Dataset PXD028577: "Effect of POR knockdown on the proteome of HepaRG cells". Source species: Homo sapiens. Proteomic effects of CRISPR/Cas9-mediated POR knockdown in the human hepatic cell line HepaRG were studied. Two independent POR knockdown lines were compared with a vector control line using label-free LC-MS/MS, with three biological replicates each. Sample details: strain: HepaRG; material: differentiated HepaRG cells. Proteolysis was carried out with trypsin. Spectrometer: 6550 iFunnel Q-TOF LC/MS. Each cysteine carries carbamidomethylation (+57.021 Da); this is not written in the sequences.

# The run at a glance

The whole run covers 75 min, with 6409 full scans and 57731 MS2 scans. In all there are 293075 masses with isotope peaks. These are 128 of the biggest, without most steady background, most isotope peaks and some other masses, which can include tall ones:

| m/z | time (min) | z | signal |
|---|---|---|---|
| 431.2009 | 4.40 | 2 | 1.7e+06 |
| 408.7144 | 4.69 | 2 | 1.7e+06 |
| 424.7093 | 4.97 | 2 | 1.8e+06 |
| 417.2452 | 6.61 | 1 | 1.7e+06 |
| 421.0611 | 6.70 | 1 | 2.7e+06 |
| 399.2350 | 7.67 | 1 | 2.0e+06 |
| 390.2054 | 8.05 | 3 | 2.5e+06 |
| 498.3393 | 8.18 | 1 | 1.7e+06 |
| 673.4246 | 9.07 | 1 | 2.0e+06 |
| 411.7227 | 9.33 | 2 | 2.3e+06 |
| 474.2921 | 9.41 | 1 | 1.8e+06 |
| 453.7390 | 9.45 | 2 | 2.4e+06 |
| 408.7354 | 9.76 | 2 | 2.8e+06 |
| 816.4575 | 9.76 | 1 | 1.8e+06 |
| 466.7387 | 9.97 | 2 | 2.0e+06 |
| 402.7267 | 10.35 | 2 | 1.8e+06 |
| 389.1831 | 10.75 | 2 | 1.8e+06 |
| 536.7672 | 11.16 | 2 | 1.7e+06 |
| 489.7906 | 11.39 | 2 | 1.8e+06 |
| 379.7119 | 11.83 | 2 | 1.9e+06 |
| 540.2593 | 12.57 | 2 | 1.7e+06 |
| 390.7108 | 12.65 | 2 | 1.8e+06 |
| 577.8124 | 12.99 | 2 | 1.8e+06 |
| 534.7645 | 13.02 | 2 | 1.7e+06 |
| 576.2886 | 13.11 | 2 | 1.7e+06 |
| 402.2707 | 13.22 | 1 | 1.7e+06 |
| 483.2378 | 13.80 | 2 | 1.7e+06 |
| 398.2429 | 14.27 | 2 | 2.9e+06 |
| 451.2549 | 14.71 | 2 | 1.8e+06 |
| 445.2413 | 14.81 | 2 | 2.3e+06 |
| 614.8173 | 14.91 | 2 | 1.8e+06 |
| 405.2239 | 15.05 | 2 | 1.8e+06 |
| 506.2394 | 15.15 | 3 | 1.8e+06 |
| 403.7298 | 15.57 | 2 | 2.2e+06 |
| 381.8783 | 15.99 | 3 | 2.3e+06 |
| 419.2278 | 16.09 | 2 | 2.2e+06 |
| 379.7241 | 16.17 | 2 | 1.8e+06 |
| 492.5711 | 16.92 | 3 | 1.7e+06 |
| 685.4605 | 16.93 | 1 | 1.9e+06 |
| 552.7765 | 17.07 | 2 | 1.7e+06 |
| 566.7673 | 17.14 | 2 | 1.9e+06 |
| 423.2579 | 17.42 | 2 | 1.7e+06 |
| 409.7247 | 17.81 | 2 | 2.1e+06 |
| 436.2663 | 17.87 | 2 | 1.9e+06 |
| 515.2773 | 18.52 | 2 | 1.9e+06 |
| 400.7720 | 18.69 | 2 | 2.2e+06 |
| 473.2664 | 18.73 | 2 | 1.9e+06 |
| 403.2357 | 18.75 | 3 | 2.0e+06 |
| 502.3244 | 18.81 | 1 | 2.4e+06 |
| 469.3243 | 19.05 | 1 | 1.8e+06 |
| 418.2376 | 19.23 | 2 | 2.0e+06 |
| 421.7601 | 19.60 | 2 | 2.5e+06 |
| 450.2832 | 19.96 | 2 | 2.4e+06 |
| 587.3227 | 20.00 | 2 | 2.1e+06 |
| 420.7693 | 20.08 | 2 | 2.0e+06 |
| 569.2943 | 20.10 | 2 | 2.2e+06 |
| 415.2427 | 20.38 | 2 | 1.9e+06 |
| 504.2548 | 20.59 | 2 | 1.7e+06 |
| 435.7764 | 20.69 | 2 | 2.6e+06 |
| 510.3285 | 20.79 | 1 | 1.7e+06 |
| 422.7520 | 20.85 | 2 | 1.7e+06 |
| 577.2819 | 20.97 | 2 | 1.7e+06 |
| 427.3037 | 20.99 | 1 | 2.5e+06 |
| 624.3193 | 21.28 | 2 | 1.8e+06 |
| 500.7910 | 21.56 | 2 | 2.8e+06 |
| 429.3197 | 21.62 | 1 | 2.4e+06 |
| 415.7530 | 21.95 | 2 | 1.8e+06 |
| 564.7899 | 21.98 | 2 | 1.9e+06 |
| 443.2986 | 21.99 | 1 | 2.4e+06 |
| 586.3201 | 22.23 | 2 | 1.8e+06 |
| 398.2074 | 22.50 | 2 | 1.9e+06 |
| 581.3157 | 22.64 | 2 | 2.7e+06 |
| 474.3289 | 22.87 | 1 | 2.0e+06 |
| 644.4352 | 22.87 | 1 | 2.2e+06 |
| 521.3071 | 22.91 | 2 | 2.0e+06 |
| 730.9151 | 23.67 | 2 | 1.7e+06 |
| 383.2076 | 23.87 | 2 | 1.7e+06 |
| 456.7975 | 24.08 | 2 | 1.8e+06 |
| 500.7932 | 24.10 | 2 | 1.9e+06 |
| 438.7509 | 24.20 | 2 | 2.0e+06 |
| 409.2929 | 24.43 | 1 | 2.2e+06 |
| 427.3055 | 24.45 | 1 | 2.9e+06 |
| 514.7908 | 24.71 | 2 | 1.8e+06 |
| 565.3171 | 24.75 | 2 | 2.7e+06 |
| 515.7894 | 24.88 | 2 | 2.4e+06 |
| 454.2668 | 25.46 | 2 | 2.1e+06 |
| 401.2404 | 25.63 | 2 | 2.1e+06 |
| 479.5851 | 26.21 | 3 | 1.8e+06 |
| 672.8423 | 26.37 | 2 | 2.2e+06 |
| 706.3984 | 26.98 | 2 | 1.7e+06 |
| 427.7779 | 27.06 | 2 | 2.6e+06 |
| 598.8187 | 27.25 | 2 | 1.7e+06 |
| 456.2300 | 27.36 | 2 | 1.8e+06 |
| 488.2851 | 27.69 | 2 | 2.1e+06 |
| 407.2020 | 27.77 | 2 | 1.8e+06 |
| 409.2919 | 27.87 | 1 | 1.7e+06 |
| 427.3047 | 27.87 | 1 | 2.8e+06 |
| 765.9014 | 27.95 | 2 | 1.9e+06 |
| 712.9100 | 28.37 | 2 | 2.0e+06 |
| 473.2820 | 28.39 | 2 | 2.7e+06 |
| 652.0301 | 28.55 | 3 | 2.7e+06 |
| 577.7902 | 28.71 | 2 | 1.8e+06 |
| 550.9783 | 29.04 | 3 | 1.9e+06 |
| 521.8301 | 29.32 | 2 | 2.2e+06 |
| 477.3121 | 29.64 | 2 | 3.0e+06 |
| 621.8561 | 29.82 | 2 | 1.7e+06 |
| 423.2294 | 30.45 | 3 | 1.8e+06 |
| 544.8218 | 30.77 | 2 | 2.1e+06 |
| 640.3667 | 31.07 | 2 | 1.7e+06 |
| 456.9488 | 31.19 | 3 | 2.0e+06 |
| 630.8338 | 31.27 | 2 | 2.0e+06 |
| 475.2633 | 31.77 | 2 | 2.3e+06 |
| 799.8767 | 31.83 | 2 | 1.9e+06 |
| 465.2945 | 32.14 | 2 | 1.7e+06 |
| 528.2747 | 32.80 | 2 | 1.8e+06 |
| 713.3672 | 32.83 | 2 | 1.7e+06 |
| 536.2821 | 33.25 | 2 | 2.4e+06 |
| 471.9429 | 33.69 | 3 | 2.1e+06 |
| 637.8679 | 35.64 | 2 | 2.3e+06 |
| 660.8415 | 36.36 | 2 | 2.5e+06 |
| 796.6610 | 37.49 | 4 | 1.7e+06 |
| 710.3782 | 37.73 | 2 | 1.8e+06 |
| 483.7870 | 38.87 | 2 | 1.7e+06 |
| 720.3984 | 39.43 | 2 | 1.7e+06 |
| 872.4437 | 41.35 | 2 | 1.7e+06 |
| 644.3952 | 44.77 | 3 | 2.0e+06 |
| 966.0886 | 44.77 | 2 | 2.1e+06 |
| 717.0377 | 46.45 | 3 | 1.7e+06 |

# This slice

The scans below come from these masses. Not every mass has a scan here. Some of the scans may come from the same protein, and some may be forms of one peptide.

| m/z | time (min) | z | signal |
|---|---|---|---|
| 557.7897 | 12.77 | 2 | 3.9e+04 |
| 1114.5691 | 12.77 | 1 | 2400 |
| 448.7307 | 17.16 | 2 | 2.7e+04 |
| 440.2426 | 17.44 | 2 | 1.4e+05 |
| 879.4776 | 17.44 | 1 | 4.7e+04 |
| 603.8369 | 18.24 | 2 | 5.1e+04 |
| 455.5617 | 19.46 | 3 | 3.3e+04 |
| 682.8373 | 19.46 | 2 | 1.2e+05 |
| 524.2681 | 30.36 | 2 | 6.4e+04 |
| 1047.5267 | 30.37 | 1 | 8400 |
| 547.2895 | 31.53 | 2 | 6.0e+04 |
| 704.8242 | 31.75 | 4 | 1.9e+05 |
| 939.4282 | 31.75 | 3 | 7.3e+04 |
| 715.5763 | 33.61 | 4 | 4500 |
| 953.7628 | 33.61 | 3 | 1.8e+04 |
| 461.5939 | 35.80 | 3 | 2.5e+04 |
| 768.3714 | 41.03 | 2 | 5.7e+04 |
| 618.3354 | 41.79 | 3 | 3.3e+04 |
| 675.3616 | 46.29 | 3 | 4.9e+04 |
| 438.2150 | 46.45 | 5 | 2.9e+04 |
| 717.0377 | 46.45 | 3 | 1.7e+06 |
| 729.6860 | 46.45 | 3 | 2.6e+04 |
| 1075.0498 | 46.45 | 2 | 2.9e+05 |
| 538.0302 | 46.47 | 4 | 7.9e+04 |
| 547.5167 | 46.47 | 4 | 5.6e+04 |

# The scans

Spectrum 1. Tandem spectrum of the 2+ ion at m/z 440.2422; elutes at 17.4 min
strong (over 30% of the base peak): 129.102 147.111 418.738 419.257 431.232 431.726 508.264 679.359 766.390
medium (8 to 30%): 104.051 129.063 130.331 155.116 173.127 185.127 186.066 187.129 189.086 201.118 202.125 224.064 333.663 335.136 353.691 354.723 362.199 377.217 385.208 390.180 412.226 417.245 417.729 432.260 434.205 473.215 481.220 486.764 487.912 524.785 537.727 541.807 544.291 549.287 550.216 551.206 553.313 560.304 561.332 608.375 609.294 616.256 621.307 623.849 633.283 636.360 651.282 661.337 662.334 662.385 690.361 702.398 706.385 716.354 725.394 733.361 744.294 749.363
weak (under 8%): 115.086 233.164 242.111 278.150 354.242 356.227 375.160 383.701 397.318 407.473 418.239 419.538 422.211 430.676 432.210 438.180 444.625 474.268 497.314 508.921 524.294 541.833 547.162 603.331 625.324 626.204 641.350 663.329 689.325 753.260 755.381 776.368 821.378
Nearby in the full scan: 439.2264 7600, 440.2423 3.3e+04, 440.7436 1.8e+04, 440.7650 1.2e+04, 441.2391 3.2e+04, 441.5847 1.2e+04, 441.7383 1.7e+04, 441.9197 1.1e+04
Sequences that fit:
* LSK[Carbamyl]MVMK - probable
Fragment annotation: 679.359 y5; 129.102 y1-H2O; 431.726 p-NH3(2+); 766.390 y6; 431.232 p-H2O(2+); 147.111 y1; 508.264 y4; 662.334 y5-NH3; 201.118 b2; 749.363 y6-NH3; 173.127 a2; 104.051 Imm-M; 733.361 b6; 716.354 b6-NH3; 377.217 y3; 390.180 internal SK[Carbamyl]M; 383.701 y6(2+); 278.150 y2

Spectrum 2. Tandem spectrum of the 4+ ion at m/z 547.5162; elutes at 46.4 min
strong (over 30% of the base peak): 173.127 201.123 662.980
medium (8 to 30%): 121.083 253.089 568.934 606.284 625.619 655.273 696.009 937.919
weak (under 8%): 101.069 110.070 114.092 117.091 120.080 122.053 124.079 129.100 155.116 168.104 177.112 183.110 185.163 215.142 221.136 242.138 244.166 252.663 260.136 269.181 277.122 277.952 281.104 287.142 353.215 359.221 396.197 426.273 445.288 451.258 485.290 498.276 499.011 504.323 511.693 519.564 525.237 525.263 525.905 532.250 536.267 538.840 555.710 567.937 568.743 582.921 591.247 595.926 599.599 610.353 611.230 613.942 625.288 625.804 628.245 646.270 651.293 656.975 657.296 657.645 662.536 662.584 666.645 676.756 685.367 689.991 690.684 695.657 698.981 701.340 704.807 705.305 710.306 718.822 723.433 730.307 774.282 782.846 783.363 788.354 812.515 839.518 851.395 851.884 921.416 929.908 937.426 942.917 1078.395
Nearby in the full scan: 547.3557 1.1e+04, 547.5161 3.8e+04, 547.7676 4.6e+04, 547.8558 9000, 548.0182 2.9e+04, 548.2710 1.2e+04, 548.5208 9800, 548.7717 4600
Sequences that fit: no peptide assigned

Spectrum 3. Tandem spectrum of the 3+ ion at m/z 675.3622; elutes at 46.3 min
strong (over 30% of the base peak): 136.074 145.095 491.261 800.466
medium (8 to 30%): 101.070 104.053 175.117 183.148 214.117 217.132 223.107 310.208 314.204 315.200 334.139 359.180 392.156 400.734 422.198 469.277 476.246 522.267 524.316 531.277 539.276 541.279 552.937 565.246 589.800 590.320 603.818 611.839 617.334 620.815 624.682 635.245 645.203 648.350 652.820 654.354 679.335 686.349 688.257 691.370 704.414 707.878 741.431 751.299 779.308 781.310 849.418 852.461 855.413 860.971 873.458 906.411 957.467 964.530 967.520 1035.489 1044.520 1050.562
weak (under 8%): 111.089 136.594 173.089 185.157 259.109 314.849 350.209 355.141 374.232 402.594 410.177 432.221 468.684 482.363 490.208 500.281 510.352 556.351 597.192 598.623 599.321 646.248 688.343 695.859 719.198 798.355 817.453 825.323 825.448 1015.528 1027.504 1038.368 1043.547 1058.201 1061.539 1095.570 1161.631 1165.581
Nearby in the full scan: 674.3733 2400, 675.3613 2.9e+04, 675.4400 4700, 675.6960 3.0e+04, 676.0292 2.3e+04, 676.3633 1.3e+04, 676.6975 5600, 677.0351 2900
Sequences that fit:
* TAMSLLWK[Carbamyl]SYPLVCIAK - likely
Fragment annotation: 800.466 y7; 136.074 Imm-Y; 491.261 y4; 145.095 a2; 1050.562 y9; 400.734 y7(2+); 852.461 y14-NH3(2+); 590.320 y5; 522.267 b9-H2O(2+); 1044.520 b9-NH3; 104.053 Imm-M; 617.334 b6; 957.467 b8-NH3; 860.971 y14(2+); 314.204 y3-NH3; 531.277 b9(2+); 422.198 internal K[Carbamyl]SY; 652.820 b11-NH3(2+); 695.859 y11-NH3(2+); 500.281 internal SLLW; 173.089 b2; 599.321 b6-H2O; 1043.547 b9-H2O; 1061.539 b9; 817.453 y13(2+)

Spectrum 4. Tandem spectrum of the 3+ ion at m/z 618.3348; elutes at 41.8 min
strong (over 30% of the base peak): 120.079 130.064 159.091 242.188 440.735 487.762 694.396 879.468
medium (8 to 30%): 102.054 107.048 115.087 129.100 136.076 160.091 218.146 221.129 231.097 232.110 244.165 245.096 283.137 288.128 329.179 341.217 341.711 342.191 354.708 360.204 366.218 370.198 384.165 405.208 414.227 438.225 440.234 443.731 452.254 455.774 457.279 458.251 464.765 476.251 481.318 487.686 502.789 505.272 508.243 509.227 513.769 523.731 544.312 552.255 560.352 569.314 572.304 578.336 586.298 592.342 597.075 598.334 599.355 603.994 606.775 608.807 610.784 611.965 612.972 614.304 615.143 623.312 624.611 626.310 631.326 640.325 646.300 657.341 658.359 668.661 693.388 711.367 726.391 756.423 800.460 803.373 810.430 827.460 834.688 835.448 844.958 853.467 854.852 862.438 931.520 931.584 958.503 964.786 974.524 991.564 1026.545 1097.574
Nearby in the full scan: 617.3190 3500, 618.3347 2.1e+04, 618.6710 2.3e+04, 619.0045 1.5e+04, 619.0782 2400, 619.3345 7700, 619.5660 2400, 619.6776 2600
Sequences that fit:
* LKDK[Carbamyl]EVAFWTNLFAK - possible
* [Carbamyl]-LKDKEVAFWTNLFAK - unlikely
* LK[Carbamyl]DKEVAFWTNLFAK - unlikely
The peaks do not settle the modification site.
Fragment annotation for the leading candidate: 120.079 Imm-F; 159.091 Imm-W; 879.468 y7; 242.188 b2; 487.762 b8(2+); 974.524 b8; 827.460 b7; 370.198 b6-NH3(2+); 693.388 y6; 592.342 y5; 810.430 b7-NH3; 1026.545 y8; 513.769 y8(2+); 657.341 b5; 862.438 y7-NH3; 631.326 b10(2+); 102.054 Imm-E; 476.251 internal TNLF; 129.100 y1-H2O; 756.423 b6; 218.146 y2; 440.234 y7(2+); 329.179 b5(2+); 844.958 b14-H2O(2+); 1097.574 y9; 572.304 b9-NH3(2+); 414.227 b7(2+); 640.325 b5-NH3

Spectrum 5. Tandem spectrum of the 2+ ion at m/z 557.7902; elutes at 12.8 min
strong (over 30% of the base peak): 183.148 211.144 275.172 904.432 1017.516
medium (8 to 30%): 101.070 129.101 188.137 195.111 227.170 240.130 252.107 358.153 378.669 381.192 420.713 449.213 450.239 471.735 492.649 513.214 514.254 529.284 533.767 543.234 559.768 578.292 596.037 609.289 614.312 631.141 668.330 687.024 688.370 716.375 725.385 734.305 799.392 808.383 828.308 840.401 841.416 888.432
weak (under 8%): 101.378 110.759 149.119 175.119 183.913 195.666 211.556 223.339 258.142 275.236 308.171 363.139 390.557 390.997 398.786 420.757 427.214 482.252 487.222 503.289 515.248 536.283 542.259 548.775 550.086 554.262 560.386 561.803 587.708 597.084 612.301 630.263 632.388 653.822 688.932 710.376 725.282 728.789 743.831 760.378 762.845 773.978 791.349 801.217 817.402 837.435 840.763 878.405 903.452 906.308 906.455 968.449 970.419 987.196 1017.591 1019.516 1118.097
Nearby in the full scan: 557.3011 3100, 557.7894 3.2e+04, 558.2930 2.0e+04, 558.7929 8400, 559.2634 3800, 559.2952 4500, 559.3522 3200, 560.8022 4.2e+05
Sequences that fit:
* PLSEGQLDQK - confident
Fragment annotation: 183.148 a2; 904.432 y8; 275.172 y2; 1017.516 y9; 211.144 b2; 101.070 Imm-Q; 129.101 y1-H2O; 840.401 b8; 799.392 y7-H2O; 725.385 b7; 688.370 y6; 614.312 y5-NH3; 612.301 b6; 817.402 y7; 503.289 y4; 258.142 y2-NH3; 548.775 p-H2O(2+); 427.214 b4

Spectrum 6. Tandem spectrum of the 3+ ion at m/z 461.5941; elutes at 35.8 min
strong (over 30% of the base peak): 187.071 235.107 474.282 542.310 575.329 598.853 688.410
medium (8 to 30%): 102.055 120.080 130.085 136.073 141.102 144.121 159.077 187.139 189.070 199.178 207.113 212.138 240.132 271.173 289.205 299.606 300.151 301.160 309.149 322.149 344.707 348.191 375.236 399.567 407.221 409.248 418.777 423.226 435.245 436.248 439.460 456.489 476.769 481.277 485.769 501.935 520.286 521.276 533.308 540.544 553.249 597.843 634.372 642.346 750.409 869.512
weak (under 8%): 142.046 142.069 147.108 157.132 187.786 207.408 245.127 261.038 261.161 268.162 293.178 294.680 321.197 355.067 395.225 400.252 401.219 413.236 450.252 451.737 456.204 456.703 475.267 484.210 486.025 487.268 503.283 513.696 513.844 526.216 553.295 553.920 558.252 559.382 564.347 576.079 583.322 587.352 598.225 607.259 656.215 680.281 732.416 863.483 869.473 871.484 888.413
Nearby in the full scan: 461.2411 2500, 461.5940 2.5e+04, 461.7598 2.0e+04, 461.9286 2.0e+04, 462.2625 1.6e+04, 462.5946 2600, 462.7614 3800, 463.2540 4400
Sequences that fit:
* DALITHVLPFEK - confident
Fragment annotation: 598.853 y10(2+); 542.310 y9(2+); 187.071 b2; 485.769 y8(2+); 159.077 a2; 120.080 Imm-F; 476.769 y8-H2O(2+); 423.226 y3; 399.567 y10(3+); 634.372 y11(2+); 102.055 Imm-E; 300.151 b3; 130.085 y1-NH3; 533.308 y9-H2O(2+); 435.245 y7(2+); 750.409 b7; 395.225 b4-H2O; 863.483 b8; 869.473 y7; 732.416 y6; 413.236 b4

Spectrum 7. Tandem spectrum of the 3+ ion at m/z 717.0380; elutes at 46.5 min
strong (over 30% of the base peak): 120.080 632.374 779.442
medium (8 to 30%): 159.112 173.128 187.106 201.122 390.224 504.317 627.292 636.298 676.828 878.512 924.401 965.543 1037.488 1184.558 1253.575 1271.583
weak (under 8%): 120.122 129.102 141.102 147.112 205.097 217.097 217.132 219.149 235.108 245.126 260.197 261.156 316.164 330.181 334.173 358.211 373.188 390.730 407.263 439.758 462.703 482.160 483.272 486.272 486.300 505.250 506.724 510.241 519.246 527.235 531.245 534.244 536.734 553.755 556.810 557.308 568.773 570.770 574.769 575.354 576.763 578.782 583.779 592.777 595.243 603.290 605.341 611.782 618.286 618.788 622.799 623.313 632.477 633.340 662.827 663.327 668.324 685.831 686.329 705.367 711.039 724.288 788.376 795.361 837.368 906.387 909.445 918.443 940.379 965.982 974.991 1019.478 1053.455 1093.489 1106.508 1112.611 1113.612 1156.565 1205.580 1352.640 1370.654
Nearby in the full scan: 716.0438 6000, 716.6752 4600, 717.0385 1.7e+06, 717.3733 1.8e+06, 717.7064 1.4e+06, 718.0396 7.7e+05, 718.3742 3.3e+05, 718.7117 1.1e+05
Sequences that fit:
* TVIGDHGDELFSVFGAPFLK - confident
Fragment annotation: 120.080 Imm-F; 779.442 y7; 632.374 y6; 1037.488 b10; 965.543 y9; 504.317 y4; 627.292 b12-H2O(2+); 173.128 a2; 1253.575 b12-H2O; 878.512 y8; 201.122 b2; 636.298 b12(2+); 924.401 b9; 676.828 b13-H2O(2+); 390.224 y7(2+); 1271.583 b12; 1184.558 b11; 159.112 internal SV-CO; 187.106 internal SV; 147.112 y1; 1370.654 b13; 592.777 b11(2+); 260.197 y2; 245.126 internal PF; 575.354 y5; 462.703 b9(2+); 974.991 y18(2+); 217.097 internal FS-H2O; 334.173 internal FSV; 235.108 internal FS; 519.246 b10(2+); 1352.640 b13-H2O; 358.211 internal PFL; 316.164 internal APF; 557.308 y10(2+) iso1; 205.097 internal FG; 583.779 b11-H2O(2+); 1113.612 y10 iso1; 556.810 y10(2+); 1112.611 y10; 1019.478 b10-H2O; 795.361 b8; 711.039 p-H2O(3+); 217.132 internal PF-CO; 510.241 b10-H2O(2+); 686.329 b13(2+) iso1; 373.188 internal FGAP; 439.758 y8(2+); 918.443 y17(2+); 685.831 b13(2+); 129.102 y1-H2O; 906.387 b9-H2O; 483.272 y9(2+); 623.313 b6; 1156.565 a11; 965.982 y18-H2O(2+); 909.445 y17-H2O(2+); 407.263 y3

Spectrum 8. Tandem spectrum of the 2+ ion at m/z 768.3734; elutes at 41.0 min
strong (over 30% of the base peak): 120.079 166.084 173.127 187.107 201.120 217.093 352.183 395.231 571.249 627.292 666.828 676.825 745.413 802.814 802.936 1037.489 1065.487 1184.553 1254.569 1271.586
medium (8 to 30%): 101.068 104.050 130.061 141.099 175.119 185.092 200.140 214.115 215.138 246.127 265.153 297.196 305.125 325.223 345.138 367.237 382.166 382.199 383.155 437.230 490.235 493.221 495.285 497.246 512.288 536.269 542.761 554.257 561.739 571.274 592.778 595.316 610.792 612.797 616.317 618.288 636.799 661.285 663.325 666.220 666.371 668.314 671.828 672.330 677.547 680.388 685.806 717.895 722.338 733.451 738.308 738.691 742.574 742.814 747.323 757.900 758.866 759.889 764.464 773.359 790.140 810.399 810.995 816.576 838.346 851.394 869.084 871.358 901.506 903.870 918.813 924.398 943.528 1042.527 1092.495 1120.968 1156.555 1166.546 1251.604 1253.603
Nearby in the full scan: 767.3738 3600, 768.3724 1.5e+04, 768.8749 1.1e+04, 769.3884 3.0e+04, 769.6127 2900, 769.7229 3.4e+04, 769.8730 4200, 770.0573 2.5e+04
Compared with scan 7, this peptide measures about 613.36 Da lighter. Recurring here: that scan's b2, b9, b10, b11, b11(2+) and b12. Shifted by that mass, divided by the ion's charge: that scan's y7 to 166.084 (y1 here), y8 to 265.153 (y2 here), y9 to 352.183 (y3 here), y18(2+) to 668.314 (y12(2+) here).
Sequences that fit:
* TVIGDHGDELFSVF - possible
Fragment annotation: 627.292 b12-H2O(2+); 120.079 Imm-F; 201.120 b2; 173.127 a2; 1271.586 b12; 166.084 y1; 1037.489 b10; 676.825 b13-H2O(2+); 352.183 y3; 1184.553 b11; 265.153 y2; 592.778 b11(2+); 1156.555 a11; 924.398 b9; 668.314 y12(2+); 1166.546 b11-H2O

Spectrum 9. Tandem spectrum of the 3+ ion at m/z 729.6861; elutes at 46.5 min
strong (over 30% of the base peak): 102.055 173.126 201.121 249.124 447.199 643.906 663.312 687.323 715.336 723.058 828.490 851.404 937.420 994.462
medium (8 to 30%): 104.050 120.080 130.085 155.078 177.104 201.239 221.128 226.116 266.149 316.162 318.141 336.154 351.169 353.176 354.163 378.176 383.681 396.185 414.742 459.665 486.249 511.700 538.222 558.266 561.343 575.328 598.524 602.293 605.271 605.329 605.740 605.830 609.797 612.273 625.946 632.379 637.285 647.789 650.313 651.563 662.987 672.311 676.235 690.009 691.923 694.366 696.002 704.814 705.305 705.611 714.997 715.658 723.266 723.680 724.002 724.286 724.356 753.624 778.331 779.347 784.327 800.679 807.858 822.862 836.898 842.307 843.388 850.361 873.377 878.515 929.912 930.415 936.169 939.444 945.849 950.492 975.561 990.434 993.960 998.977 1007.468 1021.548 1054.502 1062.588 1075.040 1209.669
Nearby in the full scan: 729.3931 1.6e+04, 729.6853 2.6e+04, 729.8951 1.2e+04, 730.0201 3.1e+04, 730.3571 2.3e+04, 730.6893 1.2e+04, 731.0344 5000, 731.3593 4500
Sequences that fit: unknown

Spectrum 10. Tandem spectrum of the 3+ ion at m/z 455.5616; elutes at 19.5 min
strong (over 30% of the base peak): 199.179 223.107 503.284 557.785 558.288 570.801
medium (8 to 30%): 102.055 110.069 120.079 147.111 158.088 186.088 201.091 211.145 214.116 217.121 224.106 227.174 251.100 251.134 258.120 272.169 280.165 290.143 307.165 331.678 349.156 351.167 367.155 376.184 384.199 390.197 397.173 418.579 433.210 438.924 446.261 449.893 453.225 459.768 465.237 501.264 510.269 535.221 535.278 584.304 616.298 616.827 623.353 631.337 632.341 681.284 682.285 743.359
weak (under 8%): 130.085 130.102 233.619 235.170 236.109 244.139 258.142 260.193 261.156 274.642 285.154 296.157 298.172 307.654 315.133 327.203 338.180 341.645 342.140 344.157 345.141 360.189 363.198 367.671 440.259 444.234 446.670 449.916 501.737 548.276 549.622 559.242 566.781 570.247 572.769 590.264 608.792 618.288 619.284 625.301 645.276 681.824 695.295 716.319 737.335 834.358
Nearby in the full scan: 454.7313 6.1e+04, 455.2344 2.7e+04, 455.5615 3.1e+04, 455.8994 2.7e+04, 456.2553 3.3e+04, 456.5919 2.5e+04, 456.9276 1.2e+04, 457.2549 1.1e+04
Sequences that fit:
* SYPLSEGQLDQK - confident
Fragment annotation: 558.288 y10(2+) iso1; 557.785 y10(2+); 223.107 a2; 503.284 y4; 251.100 b2; 102.055 Imm-E; 390.197 y3; 147.111 y1; 449.893 p-NH3(3+); 307.165 y5-H2O(2+); 631.337 y5; 258.142 y2-NH3; 307.654 y5-NH3(2+); 130.085 y1-NH3; 716.319 b7-H2O; 548.276 b5

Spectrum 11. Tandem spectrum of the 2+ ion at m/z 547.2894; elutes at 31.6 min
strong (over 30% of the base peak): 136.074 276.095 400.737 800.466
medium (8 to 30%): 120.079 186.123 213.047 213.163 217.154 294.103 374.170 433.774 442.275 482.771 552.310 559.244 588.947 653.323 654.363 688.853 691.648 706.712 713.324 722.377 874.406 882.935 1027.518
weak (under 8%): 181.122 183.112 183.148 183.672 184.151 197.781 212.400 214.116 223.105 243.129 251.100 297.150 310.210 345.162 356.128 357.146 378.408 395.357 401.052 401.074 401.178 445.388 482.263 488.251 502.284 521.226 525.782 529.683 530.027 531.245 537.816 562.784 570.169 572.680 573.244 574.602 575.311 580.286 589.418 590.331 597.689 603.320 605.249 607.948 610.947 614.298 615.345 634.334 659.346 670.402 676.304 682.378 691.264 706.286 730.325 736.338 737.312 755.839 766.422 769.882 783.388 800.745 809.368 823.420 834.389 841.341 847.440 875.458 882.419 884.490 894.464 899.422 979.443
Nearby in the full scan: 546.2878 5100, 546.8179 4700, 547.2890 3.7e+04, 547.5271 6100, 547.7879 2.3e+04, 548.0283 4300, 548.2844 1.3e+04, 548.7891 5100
Sequences that fit:
* [Carbamyl]-SYPLVCIAK - likely
Fragment annotation: 400.737 y7(2+); 800.466 y7; 136.074 Imm-Y; 276.095 b2-H2O; 654.363 internal PLVCIA; 294.103 b2; 482.263 y8(2+); 310.210 internal PLV; 603.320 b5; 590.331 y5

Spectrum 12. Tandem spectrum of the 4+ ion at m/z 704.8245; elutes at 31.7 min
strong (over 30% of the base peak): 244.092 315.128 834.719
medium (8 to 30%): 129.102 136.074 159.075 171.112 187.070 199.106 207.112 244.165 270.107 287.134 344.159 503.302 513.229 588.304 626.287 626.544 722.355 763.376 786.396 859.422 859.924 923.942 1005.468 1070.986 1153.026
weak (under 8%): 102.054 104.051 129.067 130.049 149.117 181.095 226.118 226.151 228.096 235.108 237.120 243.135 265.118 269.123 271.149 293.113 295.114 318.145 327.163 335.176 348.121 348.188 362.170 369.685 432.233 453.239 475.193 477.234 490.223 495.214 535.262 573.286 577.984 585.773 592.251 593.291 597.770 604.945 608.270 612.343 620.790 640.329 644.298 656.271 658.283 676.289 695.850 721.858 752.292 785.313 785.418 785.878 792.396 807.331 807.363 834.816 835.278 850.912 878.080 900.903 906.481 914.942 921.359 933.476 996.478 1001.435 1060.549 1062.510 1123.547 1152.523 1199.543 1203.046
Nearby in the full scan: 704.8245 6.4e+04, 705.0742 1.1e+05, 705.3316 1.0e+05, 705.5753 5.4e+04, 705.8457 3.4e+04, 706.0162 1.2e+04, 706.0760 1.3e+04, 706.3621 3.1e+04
Sequences that fit:
* DAGAPTYMYEFQYRPSFSSDMKPK - confident
Fragment annotation: 244.092 b3; 834.719 y20(3+); 315.128 b4; 159.075 a2; 136.074 Imm-Y; 244.165 y2; 187.070 b2; 1005.468 y16(2+); 287.134 a4; 129.102 y1-H2O; 199.106 internal PT; 859.924 y14(2+) iso1; 1153.026 y18(2+) iso1; 923.942 y15(2+); 513.229 b6; 1070.986 y17(2+); 171.112 internal PT-CO; 207.112 internal SF-CO; 859.422 y14(2+); 503.302 y4; 344.159 internal PTY-H2O; 722.355 y12(2+) iso1; 362.170 internal PTY; 235.108 internal SF; 1203.046 y19(2+); 104.051 Imm-M; 785.313 internal PTYMYE; 1152.523 y18(2+); 721.858 y12(2+); 265.118 internal TY; 181.095 internal PT-H2O; 226.118 internal GAP; 573.286 y14(3+); 658.283 b7-H2O; 676.289 b7; 785.878 y13(2+); 293.113 internal YE; 656.271 internal PTYMY; 129.067 internal AG; 640.329 y11(2+); 1123.547 y10; 495.214 b6-H2O; 807.331 b8; 792.396 y7; 102.054 Imm-E; 914.942 y15-H2O(2+); 850.912 y14-NH3(2+); 996.478 y16-H2O(2+)

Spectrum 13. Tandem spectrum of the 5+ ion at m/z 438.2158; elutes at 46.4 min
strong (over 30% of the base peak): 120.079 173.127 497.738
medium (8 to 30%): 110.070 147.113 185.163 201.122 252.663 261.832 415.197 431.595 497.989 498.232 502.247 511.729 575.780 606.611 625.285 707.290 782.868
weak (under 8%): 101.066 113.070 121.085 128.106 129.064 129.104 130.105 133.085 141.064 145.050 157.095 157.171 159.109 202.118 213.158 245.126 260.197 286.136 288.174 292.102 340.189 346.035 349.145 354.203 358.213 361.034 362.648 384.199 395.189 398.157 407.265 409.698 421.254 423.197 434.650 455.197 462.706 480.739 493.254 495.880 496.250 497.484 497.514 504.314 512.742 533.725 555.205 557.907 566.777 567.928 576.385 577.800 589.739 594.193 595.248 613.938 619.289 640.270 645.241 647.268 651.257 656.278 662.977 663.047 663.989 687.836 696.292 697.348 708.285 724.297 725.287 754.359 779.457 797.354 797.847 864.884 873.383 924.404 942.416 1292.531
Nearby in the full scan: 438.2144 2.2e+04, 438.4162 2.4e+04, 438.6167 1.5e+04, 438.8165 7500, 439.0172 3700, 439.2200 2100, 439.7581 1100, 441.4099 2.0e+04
Sequences that fit: unknown

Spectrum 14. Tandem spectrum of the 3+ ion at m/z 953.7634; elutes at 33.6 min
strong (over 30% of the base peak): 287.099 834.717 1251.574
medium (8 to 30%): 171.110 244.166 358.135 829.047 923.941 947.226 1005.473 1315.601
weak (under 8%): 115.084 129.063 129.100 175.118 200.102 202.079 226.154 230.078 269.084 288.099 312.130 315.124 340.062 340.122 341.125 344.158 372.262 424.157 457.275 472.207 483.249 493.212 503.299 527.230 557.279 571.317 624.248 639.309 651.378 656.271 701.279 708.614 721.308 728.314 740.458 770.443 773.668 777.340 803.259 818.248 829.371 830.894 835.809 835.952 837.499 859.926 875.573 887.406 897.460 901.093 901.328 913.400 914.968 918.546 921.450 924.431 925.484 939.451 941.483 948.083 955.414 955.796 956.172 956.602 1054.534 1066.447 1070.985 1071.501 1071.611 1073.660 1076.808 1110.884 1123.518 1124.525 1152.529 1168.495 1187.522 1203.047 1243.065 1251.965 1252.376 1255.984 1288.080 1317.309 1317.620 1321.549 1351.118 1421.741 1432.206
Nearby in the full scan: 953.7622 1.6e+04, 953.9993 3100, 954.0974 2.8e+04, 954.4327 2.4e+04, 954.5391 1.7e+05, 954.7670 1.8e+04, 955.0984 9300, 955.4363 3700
Relative to scan 12, the neutral mass is about 43.00 Da heavier. The peaks in common include that scan's y2, y4, y15(2+), y16(2+), y17(2+), y18(2+) and y19(2+). Moved by the same mass: that scan's b3 to 287.099, b4 to 358.135.
Sequences that fit:
* [Carbamyl]-DAGAPTYMYEFQYRPSFSSDMKPK - probable
Fragment annotation: 1251.574 y20(2+); 287.099 b3; 358.135 b4; 1005.473 y16(2+); 244.166 y2; 1315.601 y22(2+); 923.941 y15(2+); 200.102 internal AGA; 939.451 y8; 1243.065 y20-NH3(2+); 269.084 b3-H2O; 503.299 y4; 948.083 p-NH3(3+); 1152.529 y18(2+); 372.262 y3; 656.271 internal PTYMY; 1070.985 y17(2+); 226.154 y2-H2O; 1203.047 y19(2+); 202.079 a2; 493.212 internal PTYM; 701.279 b7-H2O; 921.450 y8-H2O; 230.078 b2; 1351.118 y23(2+); 340.122 b4-H2O

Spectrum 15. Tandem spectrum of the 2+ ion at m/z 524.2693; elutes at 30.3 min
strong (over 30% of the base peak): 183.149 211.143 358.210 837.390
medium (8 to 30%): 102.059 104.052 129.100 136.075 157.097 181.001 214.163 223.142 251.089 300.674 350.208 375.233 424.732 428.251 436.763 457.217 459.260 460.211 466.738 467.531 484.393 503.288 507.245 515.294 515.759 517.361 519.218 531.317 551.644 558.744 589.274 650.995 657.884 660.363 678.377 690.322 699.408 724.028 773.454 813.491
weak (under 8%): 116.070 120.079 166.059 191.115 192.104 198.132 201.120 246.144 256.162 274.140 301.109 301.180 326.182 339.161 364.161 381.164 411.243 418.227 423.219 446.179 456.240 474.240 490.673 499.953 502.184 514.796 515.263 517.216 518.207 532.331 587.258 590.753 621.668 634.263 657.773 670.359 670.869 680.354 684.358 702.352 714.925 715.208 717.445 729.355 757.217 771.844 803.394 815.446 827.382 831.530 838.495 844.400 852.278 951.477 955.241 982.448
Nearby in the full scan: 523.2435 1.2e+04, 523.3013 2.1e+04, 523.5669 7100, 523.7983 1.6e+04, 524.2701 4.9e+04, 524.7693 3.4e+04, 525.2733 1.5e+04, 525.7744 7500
Sequences that fit:
* PLFTPQCGK - probable
Fragment annotation: 211.143 b2; 358.210 b3; 837.390 y7; 183.149 a2; 589.274 y5; 690.322 y6; 515.759 p-NH3(2+); 459.260 b4; 466.738 y8-H2O(2+); 364.161 y3; 827.382 b7-NH3; 844.400 b7; 515.263 p-H2O(2+); 120.079 Imm-F

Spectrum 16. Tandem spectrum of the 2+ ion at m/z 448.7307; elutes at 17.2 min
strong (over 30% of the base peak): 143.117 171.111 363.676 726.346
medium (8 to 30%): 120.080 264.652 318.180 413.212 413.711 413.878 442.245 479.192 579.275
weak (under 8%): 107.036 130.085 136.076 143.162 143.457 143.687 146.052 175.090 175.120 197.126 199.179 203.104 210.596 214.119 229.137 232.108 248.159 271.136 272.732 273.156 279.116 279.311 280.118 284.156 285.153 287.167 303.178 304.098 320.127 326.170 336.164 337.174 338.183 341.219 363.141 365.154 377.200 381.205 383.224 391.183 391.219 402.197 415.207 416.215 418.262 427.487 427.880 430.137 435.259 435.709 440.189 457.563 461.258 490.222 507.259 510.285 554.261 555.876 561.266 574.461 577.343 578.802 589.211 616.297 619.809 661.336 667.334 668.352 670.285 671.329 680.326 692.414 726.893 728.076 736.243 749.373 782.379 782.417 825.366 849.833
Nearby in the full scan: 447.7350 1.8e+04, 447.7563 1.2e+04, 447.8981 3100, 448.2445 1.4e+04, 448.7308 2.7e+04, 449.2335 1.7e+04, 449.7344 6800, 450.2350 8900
Sequences that fit:
* AVFMAETK - probable
Fragment annotation: 726.346 y6; 143.117 a2; 171.111 b2; 363.676 y6(2+); 120.080 Imm-F; 579.275 y5; 413.212 y7(2+); 318.180 b3; 479.192 internal FMAE; 248.159 y2; 130.085 y1-NH3; 377.200 y3; 561.266 y5-H2O; 279.116 internal FM

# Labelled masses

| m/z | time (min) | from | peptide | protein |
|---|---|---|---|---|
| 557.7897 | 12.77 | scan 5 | PLSEGQLDQK | CES1 |
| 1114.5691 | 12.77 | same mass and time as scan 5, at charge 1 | PLSEGQLDQK | CES1 |
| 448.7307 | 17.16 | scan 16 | AVFMAETK | ASL |
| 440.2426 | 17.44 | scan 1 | LSK[Carbamyl]MVMK | CES1 |
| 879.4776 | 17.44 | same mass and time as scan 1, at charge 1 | LSK[Carbamyl]MVMK | CES1 |
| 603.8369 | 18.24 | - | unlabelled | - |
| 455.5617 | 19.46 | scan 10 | SYPLSEGQLDQK | CES1 |
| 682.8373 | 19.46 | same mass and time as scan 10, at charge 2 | SYPLSEGQLDQK | CES1 |
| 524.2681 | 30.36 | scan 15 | PLFTPQCGK | ADH1B (or a close relative) |
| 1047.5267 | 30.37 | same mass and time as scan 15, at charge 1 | PLFTPQCGK | ADH1B (or a close relative) |
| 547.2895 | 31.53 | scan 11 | [Carbamyl]-SYPLVCIAK (uncertain) | CES1, if the peptide is right |
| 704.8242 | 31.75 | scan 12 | DAGAPTYMYEFQYRPSFSSDMKPK | CES1 |
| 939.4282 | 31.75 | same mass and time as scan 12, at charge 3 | DAGAPTYMYEFQYRPSFSSDMKPK | CES1 |
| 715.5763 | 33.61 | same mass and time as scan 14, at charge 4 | [Carbamyl]-DAGAPTYMYEFQYRPSFSSDMKPK | CES1 |
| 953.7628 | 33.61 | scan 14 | [Carbamyl]-DAGAPTYMYEFQYRPSFSSDMKPK | CES1 |
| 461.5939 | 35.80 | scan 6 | DALITHVLPFEK | ADH1B (or a close relative) |
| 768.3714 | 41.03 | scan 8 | TVIGDHGDELFSVF (uncertain) | CES1, if the peptide is right |
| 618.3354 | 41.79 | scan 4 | LKDK[Carbamyl]EVAFWTNLFAK (site uncertain) | CES1 |
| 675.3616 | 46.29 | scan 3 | TAMSLLWK[Carbamyl]SYPLVCIAK (uncertain) | CES1, if the peptide is right |
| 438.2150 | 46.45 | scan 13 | unlabelled | - |
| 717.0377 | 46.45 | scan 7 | TVIGDHGDELFSVFGAPFLK | CES1 |
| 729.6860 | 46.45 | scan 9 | unlabelled | - |
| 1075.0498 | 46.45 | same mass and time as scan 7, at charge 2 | TVIGDHGDELFSVFGAPFLK | CES1 |
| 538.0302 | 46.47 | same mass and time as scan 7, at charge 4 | TVIGDHGDELFSVFGAPFLK | CES1 |
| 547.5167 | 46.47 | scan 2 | unlabelled | - |

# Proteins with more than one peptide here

- Scans 1, 4, 5, 7, 10, 12 and 14: 6 peptides of Liver carboxylesterase 1 (CES1, P23141). These scans cover residues 365-376, 439-482, 492-498 and 539-553 of its 567 residues. Scans 3, 8 and 11 may belong here too.
- Scans 6 and 15: 2 peptides of All-trans-retinol dehydrogenase [NAD(+)] ADH1B (ADH1B, P00325). These scans cover residues 92-100 and 344-355 of its 375 residues. Each could also come from a close relative.